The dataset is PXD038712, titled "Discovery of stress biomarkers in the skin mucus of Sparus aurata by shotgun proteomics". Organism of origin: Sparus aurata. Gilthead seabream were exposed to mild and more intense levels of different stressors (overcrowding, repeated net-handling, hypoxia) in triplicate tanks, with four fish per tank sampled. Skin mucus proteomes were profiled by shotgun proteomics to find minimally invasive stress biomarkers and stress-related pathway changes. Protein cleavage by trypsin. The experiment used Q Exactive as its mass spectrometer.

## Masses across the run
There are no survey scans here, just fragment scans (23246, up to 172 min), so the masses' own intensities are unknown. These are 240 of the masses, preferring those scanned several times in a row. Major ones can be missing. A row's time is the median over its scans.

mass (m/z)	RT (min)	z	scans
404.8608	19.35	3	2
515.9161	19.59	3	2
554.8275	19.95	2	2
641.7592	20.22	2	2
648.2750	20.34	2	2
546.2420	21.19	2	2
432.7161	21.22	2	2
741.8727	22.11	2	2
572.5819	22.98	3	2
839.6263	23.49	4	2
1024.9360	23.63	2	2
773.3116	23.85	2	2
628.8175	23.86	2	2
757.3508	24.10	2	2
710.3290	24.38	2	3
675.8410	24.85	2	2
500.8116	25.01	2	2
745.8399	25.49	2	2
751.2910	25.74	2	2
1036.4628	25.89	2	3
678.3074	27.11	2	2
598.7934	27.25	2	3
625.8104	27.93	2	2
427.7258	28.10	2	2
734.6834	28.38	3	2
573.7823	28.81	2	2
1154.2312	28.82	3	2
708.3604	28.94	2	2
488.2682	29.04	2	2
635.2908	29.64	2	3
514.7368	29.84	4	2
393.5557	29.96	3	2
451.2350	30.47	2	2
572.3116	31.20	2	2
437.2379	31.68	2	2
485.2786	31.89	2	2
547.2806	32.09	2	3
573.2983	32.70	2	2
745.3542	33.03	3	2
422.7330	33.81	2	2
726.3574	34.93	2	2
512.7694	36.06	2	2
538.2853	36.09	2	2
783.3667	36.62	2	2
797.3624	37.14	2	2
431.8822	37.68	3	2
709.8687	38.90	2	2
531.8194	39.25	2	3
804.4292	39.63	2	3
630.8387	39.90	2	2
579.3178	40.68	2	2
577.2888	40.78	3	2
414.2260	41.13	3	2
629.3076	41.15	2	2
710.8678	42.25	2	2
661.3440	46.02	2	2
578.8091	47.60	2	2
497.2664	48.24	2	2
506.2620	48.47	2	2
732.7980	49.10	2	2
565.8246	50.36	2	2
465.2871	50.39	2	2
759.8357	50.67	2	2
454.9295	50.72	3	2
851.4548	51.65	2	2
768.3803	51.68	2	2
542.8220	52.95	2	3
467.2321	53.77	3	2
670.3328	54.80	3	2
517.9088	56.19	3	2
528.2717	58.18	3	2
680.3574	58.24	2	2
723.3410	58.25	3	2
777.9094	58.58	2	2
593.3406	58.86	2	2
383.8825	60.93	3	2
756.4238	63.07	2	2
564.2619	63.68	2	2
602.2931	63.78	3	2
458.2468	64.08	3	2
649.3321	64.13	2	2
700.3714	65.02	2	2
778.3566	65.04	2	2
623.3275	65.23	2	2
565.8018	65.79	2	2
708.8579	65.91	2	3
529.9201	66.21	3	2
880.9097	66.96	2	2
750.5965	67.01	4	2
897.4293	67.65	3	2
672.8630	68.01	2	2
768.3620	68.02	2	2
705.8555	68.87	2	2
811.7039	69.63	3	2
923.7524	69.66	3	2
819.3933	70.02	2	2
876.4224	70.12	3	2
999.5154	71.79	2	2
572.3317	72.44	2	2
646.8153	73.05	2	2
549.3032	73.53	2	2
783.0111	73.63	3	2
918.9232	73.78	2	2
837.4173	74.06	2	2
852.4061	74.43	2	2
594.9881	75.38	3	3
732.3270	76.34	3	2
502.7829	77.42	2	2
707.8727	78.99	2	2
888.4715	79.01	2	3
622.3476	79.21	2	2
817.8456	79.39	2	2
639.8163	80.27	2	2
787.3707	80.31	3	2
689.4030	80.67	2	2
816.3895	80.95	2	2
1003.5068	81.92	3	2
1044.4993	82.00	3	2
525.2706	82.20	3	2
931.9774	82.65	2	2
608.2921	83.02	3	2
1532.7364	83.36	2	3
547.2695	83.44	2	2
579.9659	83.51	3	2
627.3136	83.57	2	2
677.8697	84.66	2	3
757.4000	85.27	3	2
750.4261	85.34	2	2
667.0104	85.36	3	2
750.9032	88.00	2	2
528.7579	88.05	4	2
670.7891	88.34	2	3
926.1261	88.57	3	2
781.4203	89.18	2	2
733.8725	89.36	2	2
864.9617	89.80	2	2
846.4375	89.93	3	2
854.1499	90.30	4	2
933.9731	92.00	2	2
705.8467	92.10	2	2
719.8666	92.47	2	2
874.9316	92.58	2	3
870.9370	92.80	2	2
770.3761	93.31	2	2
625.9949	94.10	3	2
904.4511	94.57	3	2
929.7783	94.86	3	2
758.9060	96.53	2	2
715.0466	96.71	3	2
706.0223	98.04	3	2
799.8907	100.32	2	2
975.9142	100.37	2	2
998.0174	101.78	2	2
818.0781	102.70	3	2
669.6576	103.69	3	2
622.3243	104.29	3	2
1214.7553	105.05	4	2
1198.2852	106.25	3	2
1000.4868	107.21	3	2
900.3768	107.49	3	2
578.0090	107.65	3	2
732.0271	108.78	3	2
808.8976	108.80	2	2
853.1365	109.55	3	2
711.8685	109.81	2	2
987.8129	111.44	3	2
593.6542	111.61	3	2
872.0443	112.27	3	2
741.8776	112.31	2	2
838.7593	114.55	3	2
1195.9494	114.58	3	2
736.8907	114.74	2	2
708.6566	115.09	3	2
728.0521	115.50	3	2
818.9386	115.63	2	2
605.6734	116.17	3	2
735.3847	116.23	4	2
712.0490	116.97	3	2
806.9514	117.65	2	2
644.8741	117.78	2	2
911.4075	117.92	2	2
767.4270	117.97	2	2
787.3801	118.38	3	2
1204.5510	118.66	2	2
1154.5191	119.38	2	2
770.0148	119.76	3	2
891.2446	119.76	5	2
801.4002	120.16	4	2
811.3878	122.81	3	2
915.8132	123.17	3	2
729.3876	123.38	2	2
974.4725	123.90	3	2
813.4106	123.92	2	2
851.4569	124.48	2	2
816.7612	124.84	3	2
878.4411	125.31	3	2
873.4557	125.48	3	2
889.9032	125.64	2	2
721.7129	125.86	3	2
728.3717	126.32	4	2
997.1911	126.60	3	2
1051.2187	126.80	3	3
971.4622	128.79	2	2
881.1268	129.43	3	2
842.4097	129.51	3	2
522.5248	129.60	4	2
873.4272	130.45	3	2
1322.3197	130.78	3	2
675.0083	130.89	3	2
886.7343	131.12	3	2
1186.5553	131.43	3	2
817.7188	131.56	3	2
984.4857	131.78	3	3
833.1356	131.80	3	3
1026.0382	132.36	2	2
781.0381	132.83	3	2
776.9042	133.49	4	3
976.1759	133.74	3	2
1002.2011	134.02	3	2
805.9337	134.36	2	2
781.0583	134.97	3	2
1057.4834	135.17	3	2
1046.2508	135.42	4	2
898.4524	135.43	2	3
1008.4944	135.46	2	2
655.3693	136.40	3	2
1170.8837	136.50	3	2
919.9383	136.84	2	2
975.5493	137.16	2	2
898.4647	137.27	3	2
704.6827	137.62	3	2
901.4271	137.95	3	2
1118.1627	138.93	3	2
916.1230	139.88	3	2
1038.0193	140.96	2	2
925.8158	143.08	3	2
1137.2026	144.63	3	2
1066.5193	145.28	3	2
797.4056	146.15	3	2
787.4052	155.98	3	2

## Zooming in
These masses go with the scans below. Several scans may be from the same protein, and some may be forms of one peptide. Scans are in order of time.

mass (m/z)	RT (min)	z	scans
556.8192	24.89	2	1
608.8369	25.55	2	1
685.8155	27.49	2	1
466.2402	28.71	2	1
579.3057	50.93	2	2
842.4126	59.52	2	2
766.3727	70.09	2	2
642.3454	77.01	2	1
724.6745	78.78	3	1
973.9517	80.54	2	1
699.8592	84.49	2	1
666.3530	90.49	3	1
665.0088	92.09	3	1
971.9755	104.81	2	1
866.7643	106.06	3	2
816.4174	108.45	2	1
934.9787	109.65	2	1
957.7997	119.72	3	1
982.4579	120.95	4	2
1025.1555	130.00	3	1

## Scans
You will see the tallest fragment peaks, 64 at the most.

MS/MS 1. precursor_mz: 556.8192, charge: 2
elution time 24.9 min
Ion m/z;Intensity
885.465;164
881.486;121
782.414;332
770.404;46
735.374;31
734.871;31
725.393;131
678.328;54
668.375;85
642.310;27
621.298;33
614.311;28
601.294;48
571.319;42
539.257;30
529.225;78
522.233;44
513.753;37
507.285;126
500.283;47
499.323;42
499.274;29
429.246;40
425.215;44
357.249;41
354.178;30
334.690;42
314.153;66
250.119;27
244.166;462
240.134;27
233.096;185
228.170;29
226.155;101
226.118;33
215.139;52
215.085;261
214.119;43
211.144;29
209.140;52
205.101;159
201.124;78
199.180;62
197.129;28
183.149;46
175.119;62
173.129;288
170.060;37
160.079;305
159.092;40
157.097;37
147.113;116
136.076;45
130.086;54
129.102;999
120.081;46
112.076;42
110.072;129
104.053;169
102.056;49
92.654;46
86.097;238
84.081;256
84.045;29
Leading candidate: VKGDVDAALPK
Conf.: secure, 99%
Source protein: AHNAK nucleoprotein (AHNAK, A0A671VWS5)
Explained peaks: 147.11 (y1) | 244.17 (y2) | 357.25 (y3) | 499.32 (y5) | 885.47 (y9) | 507.29 (y10++) | 228.17 (b2) | 614.31 (b6) | 129.10 (y1-H2O) | 130.09 (y1-NH3) | 226.16 (y2-H2O) | 211.14 (b2-NH3) | 84.08 (imm. K-NH3) | 86.10 (imm. L/I)

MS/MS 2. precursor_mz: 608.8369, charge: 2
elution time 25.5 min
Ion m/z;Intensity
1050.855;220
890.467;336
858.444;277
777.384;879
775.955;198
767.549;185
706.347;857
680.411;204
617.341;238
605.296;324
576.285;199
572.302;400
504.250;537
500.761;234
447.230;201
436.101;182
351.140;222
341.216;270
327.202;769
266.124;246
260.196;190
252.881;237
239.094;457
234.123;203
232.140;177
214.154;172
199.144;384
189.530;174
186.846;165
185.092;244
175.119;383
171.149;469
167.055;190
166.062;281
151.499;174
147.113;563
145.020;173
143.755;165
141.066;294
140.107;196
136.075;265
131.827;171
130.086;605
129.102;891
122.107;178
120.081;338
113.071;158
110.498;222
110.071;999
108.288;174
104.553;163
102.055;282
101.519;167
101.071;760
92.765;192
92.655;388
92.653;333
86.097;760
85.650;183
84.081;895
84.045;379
Leading candidate: VVQLATTGGGSAR
Conf.: secure, 99%
Source protein: Apolipoprotein L3-like (LOC115579378, A0A671W5V7)
Explained peaks: 175.12 (y1) | 447.23 (y5) | 504.25 (y6) | 605.30 (y7) | 706.35 (y8) | 777.38 (y9) | 890.47 (y10) | 199.14 (b2) | 327.20 (b3) | 500.76 (y11-H2O++) | 171.15 (a2) | 341.22 (internal VQL) | 84.05 (imm. Q-NH3) | 86.10 (imm. L/I) | 101.07 (imm. Q)

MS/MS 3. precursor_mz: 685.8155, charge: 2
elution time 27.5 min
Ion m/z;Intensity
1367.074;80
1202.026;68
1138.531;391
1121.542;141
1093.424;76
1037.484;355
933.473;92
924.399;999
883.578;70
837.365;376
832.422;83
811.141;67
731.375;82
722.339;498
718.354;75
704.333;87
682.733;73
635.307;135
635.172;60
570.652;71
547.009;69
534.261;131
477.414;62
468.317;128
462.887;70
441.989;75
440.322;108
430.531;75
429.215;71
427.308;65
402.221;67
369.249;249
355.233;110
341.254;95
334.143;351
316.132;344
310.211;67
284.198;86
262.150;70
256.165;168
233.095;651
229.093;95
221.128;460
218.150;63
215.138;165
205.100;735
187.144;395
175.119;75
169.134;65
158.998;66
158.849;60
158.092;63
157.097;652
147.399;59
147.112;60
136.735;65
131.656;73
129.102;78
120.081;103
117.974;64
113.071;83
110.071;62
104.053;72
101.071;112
Leading candidate: TMTLSDSTNTGSR
Conf.: secure, 99%
Source protein: AHNAK nucleoprotein (AHNAK, A0A671VWS5)
Explained peaks: 175.12 (y1) | 262.15 (y2) | 635.31 (y6) | 722.34 (y7) | 924.40 (y9) | 1037.48 (y10) | 1138.53 (y11) | 233.10 (b2) | 334.14 (b3) | 534.26 (b5) | 837.37 (b8) | 158.09 (y1-NH3) | 704.33 (y7-H2O) | 316.13 (b3-H2O) | 429.22 (b4-H2O) | 205.10 (a2) | 187.14 (internal TL-CO) | 215.14 (internal TL) | 104.05 (imm. M)

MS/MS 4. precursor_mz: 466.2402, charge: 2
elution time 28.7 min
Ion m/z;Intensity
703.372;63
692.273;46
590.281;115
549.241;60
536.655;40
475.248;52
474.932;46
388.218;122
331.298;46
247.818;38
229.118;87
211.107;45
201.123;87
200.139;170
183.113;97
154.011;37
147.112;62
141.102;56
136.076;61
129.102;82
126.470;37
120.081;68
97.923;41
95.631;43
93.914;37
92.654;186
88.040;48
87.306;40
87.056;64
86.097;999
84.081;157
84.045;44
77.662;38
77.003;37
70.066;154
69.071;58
Leading candidate: IDIDSPSGK
Conf.: secure, 99%
Source protein: AHNAK nucleoprotein (AHNAK, A0A671VWS5)
Explained peaks: 147.11 (y1) | 388.22 (y4) | 475.25 (y5) | 590.28 (y6) | 703.37 (y7) | 229.12 (b2) | 129.10 (y1-H2O) | 211.11 (b2-H2O) | 201.12 (a2) | 70.07 (imm. P) | 84.08 (imm. K-NH3) | 86.10 (imm. L/I) | 88.04 (imm. D)

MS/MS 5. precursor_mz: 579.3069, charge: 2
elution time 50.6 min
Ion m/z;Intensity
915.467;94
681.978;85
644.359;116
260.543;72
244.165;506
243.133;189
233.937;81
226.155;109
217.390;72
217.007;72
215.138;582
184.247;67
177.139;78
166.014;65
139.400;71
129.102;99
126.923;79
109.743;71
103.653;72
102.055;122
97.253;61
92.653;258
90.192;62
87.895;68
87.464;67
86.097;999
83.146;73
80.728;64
Leading candidate: LEGDVDVSVPK
Conf.: probable, 90%
Source protein: AHNAK nucleoprotein (AHNAK, A0A671VWS5)
Explained peaks: 244.17 (y2) | 644.36 (y6) | 915.47 (y9) | 243.13 (b2) | 129.10 (y1-H2O) | 226.16 (y2-H2O) | 215.14 (a2) | 86.10 (imm. L/I) | 102.06 (imm. E)

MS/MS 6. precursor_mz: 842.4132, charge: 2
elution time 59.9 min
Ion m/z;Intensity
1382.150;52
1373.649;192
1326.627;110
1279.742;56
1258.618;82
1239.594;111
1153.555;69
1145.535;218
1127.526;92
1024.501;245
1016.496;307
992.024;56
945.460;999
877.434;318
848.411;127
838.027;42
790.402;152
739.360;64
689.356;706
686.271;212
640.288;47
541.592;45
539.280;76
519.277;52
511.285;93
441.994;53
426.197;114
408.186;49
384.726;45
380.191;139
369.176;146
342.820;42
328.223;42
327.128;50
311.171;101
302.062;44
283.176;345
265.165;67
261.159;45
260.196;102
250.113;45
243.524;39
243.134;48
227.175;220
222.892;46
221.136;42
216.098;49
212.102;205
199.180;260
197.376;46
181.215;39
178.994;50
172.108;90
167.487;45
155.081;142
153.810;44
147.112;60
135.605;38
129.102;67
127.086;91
Leading candidate: GPGVDIEAPGTGGGGSDLK
Conf.: secure, 99%
Source protein: AHNAK nucleoprotein (AHNAK, A0A671VWS5)
Explained peaks: 147.11 (y1) | 260.20 (y2) | 519.28 (y5) | 848.41 (y10) | 945.46 (y11) | 1016.50 (y12) | 1145.54 (y13) | 1258.62 (y14) | 1373.65 (y15) | 155.08 (b2) | 212.10 (b3) | 311.17 (b4) | 426.20 (b5) | 539.28 (b6) | 739.36 (b8) | 129.10 (y1-H2O) | 1127.53 (y13-H2O) | 408.19 (b5-H2O) | 127.09 (a2) | 283.18 (a4) | 511.29 (a6) | 216.10 (internal GTG) | 243.13 (internal IE) | 369.18 (internal PGVD)

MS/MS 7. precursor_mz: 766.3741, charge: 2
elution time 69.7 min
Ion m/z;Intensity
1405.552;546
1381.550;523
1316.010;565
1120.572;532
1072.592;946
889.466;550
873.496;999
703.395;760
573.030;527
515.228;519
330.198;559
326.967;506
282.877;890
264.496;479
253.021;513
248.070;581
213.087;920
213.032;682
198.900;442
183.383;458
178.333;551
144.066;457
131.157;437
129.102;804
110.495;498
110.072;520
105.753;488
Leading candidate: SC(+57.02)PDAQGISIQDLK
Conf.: probable, 90%
Source protein: Replication factor A protein 2 (RPA2, A0A671WS11)
Explained peaks: 703.40 (y6) | 873.50 (y8) | 1072.59 (y10) | 248.07 (b2) | 129.10 (y1-H2O)

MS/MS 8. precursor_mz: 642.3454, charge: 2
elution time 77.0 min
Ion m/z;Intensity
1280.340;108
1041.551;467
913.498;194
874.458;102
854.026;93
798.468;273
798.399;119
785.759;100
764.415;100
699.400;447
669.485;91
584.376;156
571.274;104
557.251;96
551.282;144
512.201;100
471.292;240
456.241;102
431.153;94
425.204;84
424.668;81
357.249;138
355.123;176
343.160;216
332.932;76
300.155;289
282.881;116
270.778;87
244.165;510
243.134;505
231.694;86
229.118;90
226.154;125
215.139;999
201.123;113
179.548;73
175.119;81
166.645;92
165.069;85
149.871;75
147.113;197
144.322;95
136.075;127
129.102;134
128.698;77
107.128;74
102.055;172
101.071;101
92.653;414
Leading candidate: LEGADVDINLPK
Conf.: secure, 99%
Source protein: AHNAK nucleoprotein (AHNAK, A0A671VWS5)
Explained peaks: 147.11 (y1) | 244.17 (y2) | 357.25 (y3) | 471.29 (y4) | 584.38 (y5) | 699.40 (y6) | 798.47 (y7) | 913.50 (y8) | 1041.55 (y10) | 243.13 (b2) | 300.16 (b3) | 129.10 (y1-H2O) | 226.15 (y2-H2O) | 215.14 (a2) | 201.12 (internal DI-CO) | 229.12 (internal DI) | 343.16 (internal DIN) | 456.24 (internal DINL) | 102.06 (imm. E)

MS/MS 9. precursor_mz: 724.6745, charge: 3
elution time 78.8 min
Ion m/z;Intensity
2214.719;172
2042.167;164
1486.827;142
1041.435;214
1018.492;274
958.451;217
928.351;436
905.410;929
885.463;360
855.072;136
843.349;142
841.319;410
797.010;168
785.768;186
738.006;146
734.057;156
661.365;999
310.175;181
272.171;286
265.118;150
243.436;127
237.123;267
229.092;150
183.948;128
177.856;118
Leading candidate: TRFGGSSPDIILSGDDEDYK
Conf.: probable, 90%
Source protein: AHNAK nucleoprotein (AHNAK, A0A671VWS5)
Explained peaks: 310.18 (y2) | 841.32 (y7) | 928.35 (y8) | 1041.44 (y9) | 905.41 (b9) | 1018.49 (b10)

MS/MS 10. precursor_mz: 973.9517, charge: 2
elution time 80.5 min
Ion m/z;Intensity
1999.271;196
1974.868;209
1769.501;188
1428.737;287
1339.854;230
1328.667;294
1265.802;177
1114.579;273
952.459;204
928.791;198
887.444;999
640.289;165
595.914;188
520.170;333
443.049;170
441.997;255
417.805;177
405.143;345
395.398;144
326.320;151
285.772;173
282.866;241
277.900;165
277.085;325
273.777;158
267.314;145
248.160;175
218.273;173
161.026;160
Leading candidate: M(+15.99)EGADVDVNLPEANIDTK
Conf.: probable, 90%
Source protein: AHNAK nucleoprotein (AHNAK, A0A671VWS5)
Explained peaks: 248.16 (y2) | 887.44 (y8) | 1114.58 (y10) | 1328.67 (y12) | 277.09 (b2) | 405.14 (b4) | 520.17 (b5) | 640.29 (internal PEANID)

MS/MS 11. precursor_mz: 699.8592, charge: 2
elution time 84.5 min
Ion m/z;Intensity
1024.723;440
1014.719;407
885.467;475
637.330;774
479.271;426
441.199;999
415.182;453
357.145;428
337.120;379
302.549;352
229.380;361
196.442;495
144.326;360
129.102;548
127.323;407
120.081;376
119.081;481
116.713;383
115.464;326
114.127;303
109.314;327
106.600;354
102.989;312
Leading candidate: ADIDVNAPDLDIK
Conf.: uncertain, 60%
Next best: anything else, uncertain, 40%
Source protein: AHNAK nucleoprotein (AHNAK, A0A671VWS5), if the peptide is right
Explained peaks: 885.47 (y8) | 415.18 (b4) | 129.10 (y1-H2O)

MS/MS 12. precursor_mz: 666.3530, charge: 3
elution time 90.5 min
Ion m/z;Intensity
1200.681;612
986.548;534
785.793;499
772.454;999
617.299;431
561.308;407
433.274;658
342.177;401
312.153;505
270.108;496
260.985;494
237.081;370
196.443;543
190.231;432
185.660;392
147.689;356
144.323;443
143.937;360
Leading candidate: ADIEGPDVTIDVPEIGTKK
Conf.: uncertain, 60%
Next best: anything else, uncertain, 40%
Source protein: AHNAK nucleoprotein (AHNAK, A0A671VWS5), if the peptide is right
Explained peaks: 433.27 (y4) | 772.45 (y7) | 986.55 (y9) | 1200.68 (y11) | 270.11 (internal GPD) | 312.15 (internal PDV)

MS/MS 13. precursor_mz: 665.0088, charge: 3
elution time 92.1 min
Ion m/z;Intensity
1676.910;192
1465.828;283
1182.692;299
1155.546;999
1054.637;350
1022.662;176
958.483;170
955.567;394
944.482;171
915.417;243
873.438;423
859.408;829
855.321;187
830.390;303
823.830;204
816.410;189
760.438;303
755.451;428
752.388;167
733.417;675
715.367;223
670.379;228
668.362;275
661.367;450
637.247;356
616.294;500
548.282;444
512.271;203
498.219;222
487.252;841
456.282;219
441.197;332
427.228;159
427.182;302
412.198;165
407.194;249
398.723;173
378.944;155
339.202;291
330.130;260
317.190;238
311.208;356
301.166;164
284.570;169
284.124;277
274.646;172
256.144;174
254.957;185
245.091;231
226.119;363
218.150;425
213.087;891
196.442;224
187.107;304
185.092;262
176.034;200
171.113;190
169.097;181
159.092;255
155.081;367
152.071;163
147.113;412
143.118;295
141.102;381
Leading candidate: APDVDIKVPDIDVEGPDAK
Conf.: secure, 99%
Source protein: AHNAK nucleoprotein (AHNAK, A0A671VWS5)
Explained peaks: 147.11 (y1) | 218.15 (y2) | 487.25 (y5) | 616.29 (y6) | 715.37 (y7) | 830.39 (y8) | 1155.55 (y11) | 169.10 (b2) | 284.12 (b3) | 498.22 (b5) | 141.10 (a2) | 330.13 (internal DVD) | 427.18 (internal PDVD) | 441.20 (internal PDID) | 456.28 (internal VDIK) | 668.36 (internal PDVDIK)
Likely interfering peptide: VSPGAIPWQVSIQVRPQK, charge 3, m/z 664.05; its peaks: 187.11 (b2) | 755.45 (y6) | 955.57 (y8) | 1054.64 (y9) | 1182.69 (y10) | 1465.83 (y12)

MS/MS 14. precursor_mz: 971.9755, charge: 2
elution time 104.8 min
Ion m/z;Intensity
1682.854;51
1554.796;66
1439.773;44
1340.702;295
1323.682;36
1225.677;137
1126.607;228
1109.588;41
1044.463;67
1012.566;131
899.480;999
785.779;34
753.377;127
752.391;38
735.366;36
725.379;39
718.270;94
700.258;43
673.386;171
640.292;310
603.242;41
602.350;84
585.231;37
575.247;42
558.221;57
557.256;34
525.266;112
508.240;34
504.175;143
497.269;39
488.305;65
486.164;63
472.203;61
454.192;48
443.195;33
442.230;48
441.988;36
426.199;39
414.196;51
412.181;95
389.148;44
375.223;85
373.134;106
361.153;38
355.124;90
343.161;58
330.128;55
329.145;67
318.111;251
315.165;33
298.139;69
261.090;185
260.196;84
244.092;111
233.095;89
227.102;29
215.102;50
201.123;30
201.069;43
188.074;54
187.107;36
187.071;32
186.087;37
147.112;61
Leading candidate: MEGADVDVNLPEANIDIK
Conf.: secure, 99%
Source protein: AHNAK nucleoprotein (AHNAK, A0A671VWS5)
Explained peaks: 147.11 (y1) | 260.20 (y2) | 375.22 (y3) | 488.31 (y4) | 602.35 (y5) | 673.39 (y6) | 899.48 (y8) | 1012.57 (y9) | 1126.61 (y10) | 1225.68 (y11) | 1340.70 (y12) | 1439.77 (y13) | 1554.80 (y14) | 1682.85 (y16) | 261.09 (b2) | 318.11 (b3) | 389.15 (b4) | 504.18 (b5) | 603.24 (b6) | 718.27 (b7) | 1044.46 (b10) | 1109.59 (y10-NH3) | 1323.68 (y12-NH3) | 486.16 (b5-H2O) | 585.23 (b6-H2O) | 700.26 (b7-H2O) | 233.10 (a2) | 361.15 (a4) | 575.25 (a6) | 186.09 (internal AN) | 187.07 (internal EG) | 187.11 (internal DV-CO) | 215.10 (internal DV) | 227.10 (internal PE) | 244.09 (internal GAD) | 298.14 (internal PEA) | 329.15 (internal DVN) | 330.13 (internal DVD) | 343.16 (internal NID) | 373.13 (internal EGAD) | 412.18 (internal PEAN) | 414.20 (internal ANID) | 442.23 (internal DVNL) | 525.27 (internal PEANI) | 640.29 (internal PEANID)

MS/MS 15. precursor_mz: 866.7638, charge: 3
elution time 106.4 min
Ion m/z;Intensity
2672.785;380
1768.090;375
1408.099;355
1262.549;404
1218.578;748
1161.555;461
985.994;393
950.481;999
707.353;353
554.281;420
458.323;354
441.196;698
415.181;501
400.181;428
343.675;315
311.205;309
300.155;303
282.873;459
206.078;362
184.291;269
Leading candidate: ADIDVNAPDLDIKGPEIDIESSSGK
Conf.: probable, 90%
Source protein: AHNAK nucleoprotein (AHNAK, A0A671VWS5)
Explained peaks: 707.35 (y7) | 1161.56 (y11) | 1218.58 (y12) | 950.48 (y18++) | 985.99 (y19++) | 300.16 (b3) | 415.18 (b4) | 400.18 (internal DVNA) | 441.20 (internal PDLD) | 554.28 (internal PDLDI)

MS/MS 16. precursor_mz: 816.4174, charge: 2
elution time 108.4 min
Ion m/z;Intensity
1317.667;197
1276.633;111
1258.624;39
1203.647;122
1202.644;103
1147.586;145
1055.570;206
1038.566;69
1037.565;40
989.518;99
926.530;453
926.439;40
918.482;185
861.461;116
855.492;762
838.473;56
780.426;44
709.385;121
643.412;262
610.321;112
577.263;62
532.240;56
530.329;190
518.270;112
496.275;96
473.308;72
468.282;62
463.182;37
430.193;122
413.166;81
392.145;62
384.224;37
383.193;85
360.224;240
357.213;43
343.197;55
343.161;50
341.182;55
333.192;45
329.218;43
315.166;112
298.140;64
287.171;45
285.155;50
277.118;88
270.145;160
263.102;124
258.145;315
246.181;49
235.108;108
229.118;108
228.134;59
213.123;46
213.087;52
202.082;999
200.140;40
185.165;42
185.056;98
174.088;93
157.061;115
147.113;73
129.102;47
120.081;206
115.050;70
Leading candidate: SNIDFEAPDLGINVK
Conf.: secure, 99%
Source protein: AHNAK nucleoprotein (AHNAK, A0A671VWS5)
Explained peaks: 147.11 (y1) | 246.18 (y2) | 360.22 (y3) | 473.31 (y4) | 530.33 (y5) | 643.41 (y6) | 855.49 (y8) | 926.53 (y9) | 1055.57 (y10) | 1202.64 (y11) | 1317.67 (y12) | 202.08 (b2) | 315.17 (b3) | 430.19 (b4) | 577.26 (b5) | 129.10 (y1-H2O) | 343.20 (y3-NH3) | 838.47 (y8-NH3) | 1037.57 (y10-H2O) | 185.06 (b2-NH3) | 298.14 (b3-NH3) | 413.17 (b4-NH3) | 174.09 (a2) | 287.17 (a3) | 200.14 (internal NI-CO) | 213.09 (internal PD) | 228.13 (internal NI) | 229.12 (internal ID) | 235.11 (internal DF-CO) | 263.10 (internal DF) | 277.12 (internal FE) | 285.16 (internal GIN) | 343.16 (internal NID) | 383.19 (internal PDLG) | 384.22 (internal GINV) | 392.15 (internal DFE) | 463.18 (internal DFEA) | 496.28 (internal PDLGI) | 610.32 (internal PDLGIN) | 120.08 (imm. F) | 1203.65 (y11 isotope)

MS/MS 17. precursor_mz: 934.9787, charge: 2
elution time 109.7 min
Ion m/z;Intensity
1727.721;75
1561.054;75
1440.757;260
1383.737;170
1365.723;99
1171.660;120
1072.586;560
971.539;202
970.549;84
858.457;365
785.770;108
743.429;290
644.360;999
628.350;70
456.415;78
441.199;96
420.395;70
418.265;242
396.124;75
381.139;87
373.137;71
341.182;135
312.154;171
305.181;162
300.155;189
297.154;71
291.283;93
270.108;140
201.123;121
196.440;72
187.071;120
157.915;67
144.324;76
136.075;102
Leading candidate: ADIEGPDVTIDVPEIGTK
Conf.: secure, 99%
Source protein: AHNAK nucleoprotein (AHNAK, A0A671VWS5)
Explained peaks: 305.18 (y3) | 418.27 (y4) | 644.36 (y6) | 743.43 (y7) | 858.46 (y8) | 971.54 (y9) | 1072.59 (y10) | 1171.66 (y11) | 1383.74 (y13) | 1440.76 (y14) | 187.07 (b2) | 300.16 (b3) | 1365.72 (y13-H2O) | 201.12 (internal VT) | 270.11 (internal GPD) | 312.15 (internal PDV) | 441.20 (internal DVPE)

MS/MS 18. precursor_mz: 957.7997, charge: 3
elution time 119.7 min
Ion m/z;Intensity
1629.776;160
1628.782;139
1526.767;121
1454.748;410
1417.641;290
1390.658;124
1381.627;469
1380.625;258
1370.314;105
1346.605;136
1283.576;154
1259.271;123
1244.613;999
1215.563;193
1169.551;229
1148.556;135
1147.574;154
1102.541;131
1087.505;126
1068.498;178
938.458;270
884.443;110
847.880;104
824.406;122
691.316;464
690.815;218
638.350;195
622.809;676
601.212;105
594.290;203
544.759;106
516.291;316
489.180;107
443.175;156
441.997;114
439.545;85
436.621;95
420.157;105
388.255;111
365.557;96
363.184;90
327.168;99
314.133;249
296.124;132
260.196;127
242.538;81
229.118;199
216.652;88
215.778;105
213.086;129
Leading candidate: RPYVPTEDEQMAPLPPNPFSELSEK
Conf.: probable, 90%
Source protein: Adducin 3 (gamma) a (ADD3, A0A671W637)
Explained peaks: 363.18 (y3) | 1244.61 (y11) | 622.81 (y11++) | 1454.75 (y13) | 516.29 (b4) | 1087.51 (b9) | 1215.56 (b10) | 1346.61 (b11) | 1417.64 (b12) | 1169.55 (y21-H2O++) | 443.18 (internal PTED)

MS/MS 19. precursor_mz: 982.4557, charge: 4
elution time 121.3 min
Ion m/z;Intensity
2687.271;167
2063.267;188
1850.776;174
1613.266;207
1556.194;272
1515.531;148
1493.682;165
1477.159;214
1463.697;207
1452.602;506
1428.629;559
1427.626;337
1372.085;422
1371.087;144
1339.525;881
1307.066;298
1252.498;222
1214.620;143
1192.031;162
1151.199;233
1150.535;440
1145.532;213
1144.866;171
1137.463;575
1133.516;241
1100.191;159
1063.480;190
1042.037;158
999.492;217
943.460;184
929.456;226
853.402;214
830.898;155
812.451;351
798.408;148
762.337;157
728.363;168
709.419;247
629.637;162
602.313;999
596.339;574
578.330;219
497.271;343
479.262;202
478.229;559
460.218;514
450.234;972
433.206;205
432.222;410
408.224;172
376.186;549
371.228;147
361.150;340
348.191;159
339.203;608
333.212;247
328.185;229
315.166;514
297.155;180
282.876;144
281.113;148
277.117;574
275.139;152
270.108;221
Leading candidate: TGVGYPQLSAVIEC(+57.02)ADAAHGLGGHIISDGGC(+57.02)TC(+57.02)PGDVSK
Conf.: probable, 90%
Source protein: GMP reductase (GMPR2, A0A671UPA9)
Explained peaks: 333.21 (y3) | 602.31 (y6) | 762.34 (y7) | 1137.46 (y11) | 1252.50 (y12) | 1339.53 (y13) | 1452.60 (y14) | 1133.52 (y23++) | 1371.09 (y27++) | 1427.63 (y28++) | 1477.16 (y29++) | 1556.19 (y31++) | 1150.54 (y34+++) | 315.17 (b4) | 478.23 (b5) | 297.16 (b4-H2O) | 460.22 (b5-H2O) | 798.41 (b8-H2O) | 450.23 (a5) | 270.11 (internal PGD) | 339.20 (internal PQL) | 371.23 (internal LSAV) | 497.27 (internal PQLSA) | 596.34 (internal PQLSAV)

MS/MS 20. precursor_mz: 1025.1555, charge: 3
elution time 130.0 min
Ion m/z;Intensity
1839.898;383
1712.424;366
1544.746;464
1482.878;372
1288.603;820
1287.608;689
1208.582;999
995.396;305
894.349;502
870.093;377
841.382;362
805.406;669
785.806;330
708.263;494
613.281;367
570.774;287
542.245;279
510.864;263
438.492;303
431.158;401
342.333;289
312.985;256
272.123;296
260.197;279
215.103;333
Leading candidate: GDVDASLPTIEGDMKGPEVDIEGPEFDIK
Conf.: uncertain, 60%
Next best: anything else, uncertain, 40%
Source protein: AHNAK nucleoprotein (AHNAK, A0A671VWS5), if the peptide is right
Explained peaks: 260.20 (y2) | 805.41 (y7) | 1544.75 (y14) | 1208.58 (y22++) | 272.12 (b3) | 613.28 (internal PTIEGD)

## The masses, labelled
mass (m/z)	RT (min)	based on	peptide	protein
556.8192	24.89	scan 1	VKGDVDAALPK	AHNAK
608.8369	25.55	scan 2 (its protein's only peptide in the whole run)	VVQLATTGGGSAR	Apolipoprotein L3-like (A0A671W5V7) (rests on one peptide)
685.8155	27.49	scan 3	TMTLSDSTNTGSR	AHNAK
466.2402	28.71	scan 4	IDIDSPSGK	AHNAK
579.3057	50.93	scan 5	LEGDVDVSVPK	AHNAK
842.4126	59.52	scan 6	GPGVDIEAPGTGGGGSDLK	AHNAK
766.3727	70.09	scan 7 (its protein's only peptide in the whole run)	SC(+57.02)PDAQGISIQDLK	RPA2 (rests on one peptide)
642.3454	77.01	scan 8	LEGADVDINLPK	AHNAK
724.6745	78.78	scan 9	TRFGGSSPDIILSGDDEDYK	AHNAK
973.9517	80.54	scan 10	M(+15.99)EGADVDVNLPEANIDTK	AHNAK
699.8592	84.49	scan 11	ADIDVNAPDLDIK (uncertain)	AHNAK, if the peptide is right
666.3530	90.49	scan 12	ADIEGPDVTIDVPEIGTKK (uncertain)	AHNAK, if the peptide is right
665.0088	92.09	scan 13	APDVDIKVPDIDVEGPDAK	AHNAK
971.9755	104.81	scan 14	MEGADVDVNLPEANIDIK	AHNAK
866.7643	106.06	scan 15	ADIDVNAPDLDIKGPEIDIESSSGK	AHNAK
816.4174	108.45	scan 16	SNIDFEAPDLGINVK	AHNAK
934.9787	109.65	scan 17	ADIEGPDVTIDVPEIGTK	AHNAK
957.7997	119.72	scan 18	RPYVPTEDEQMAPLPPNPFSELSEK	ADD3
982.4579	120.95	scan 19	TGVGYPQLSAVIEC(+57.02)ADAAHGLGGHIISDGGC(+57.02)TC(+57.02)PGDVSK	GMPR2
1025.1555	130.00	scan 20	GDVDASLPTIEGDMKGPEVDIEGPEFDIK (uncertain)	AHNAK, if the peptide is right

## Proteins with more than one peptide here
- Scans 1, 3, 4, 5, 6, 8, 9, 10, 13, 14, 15, 16 and 17: 13 peptides of AHNAK nucleoprotein (AHNAK, A0A671VWS5). These scans cover residues 49-68, 242-254, 574-592, 880-891, 1348-1358, 1877-1894, 1996-2013, 2538-2548, 2847-2865, 2908-2925, 3488-3496, 4121-4145 and 6050-6064 of its 6582 residues. Scans 11, 12 and 20 may belong here too.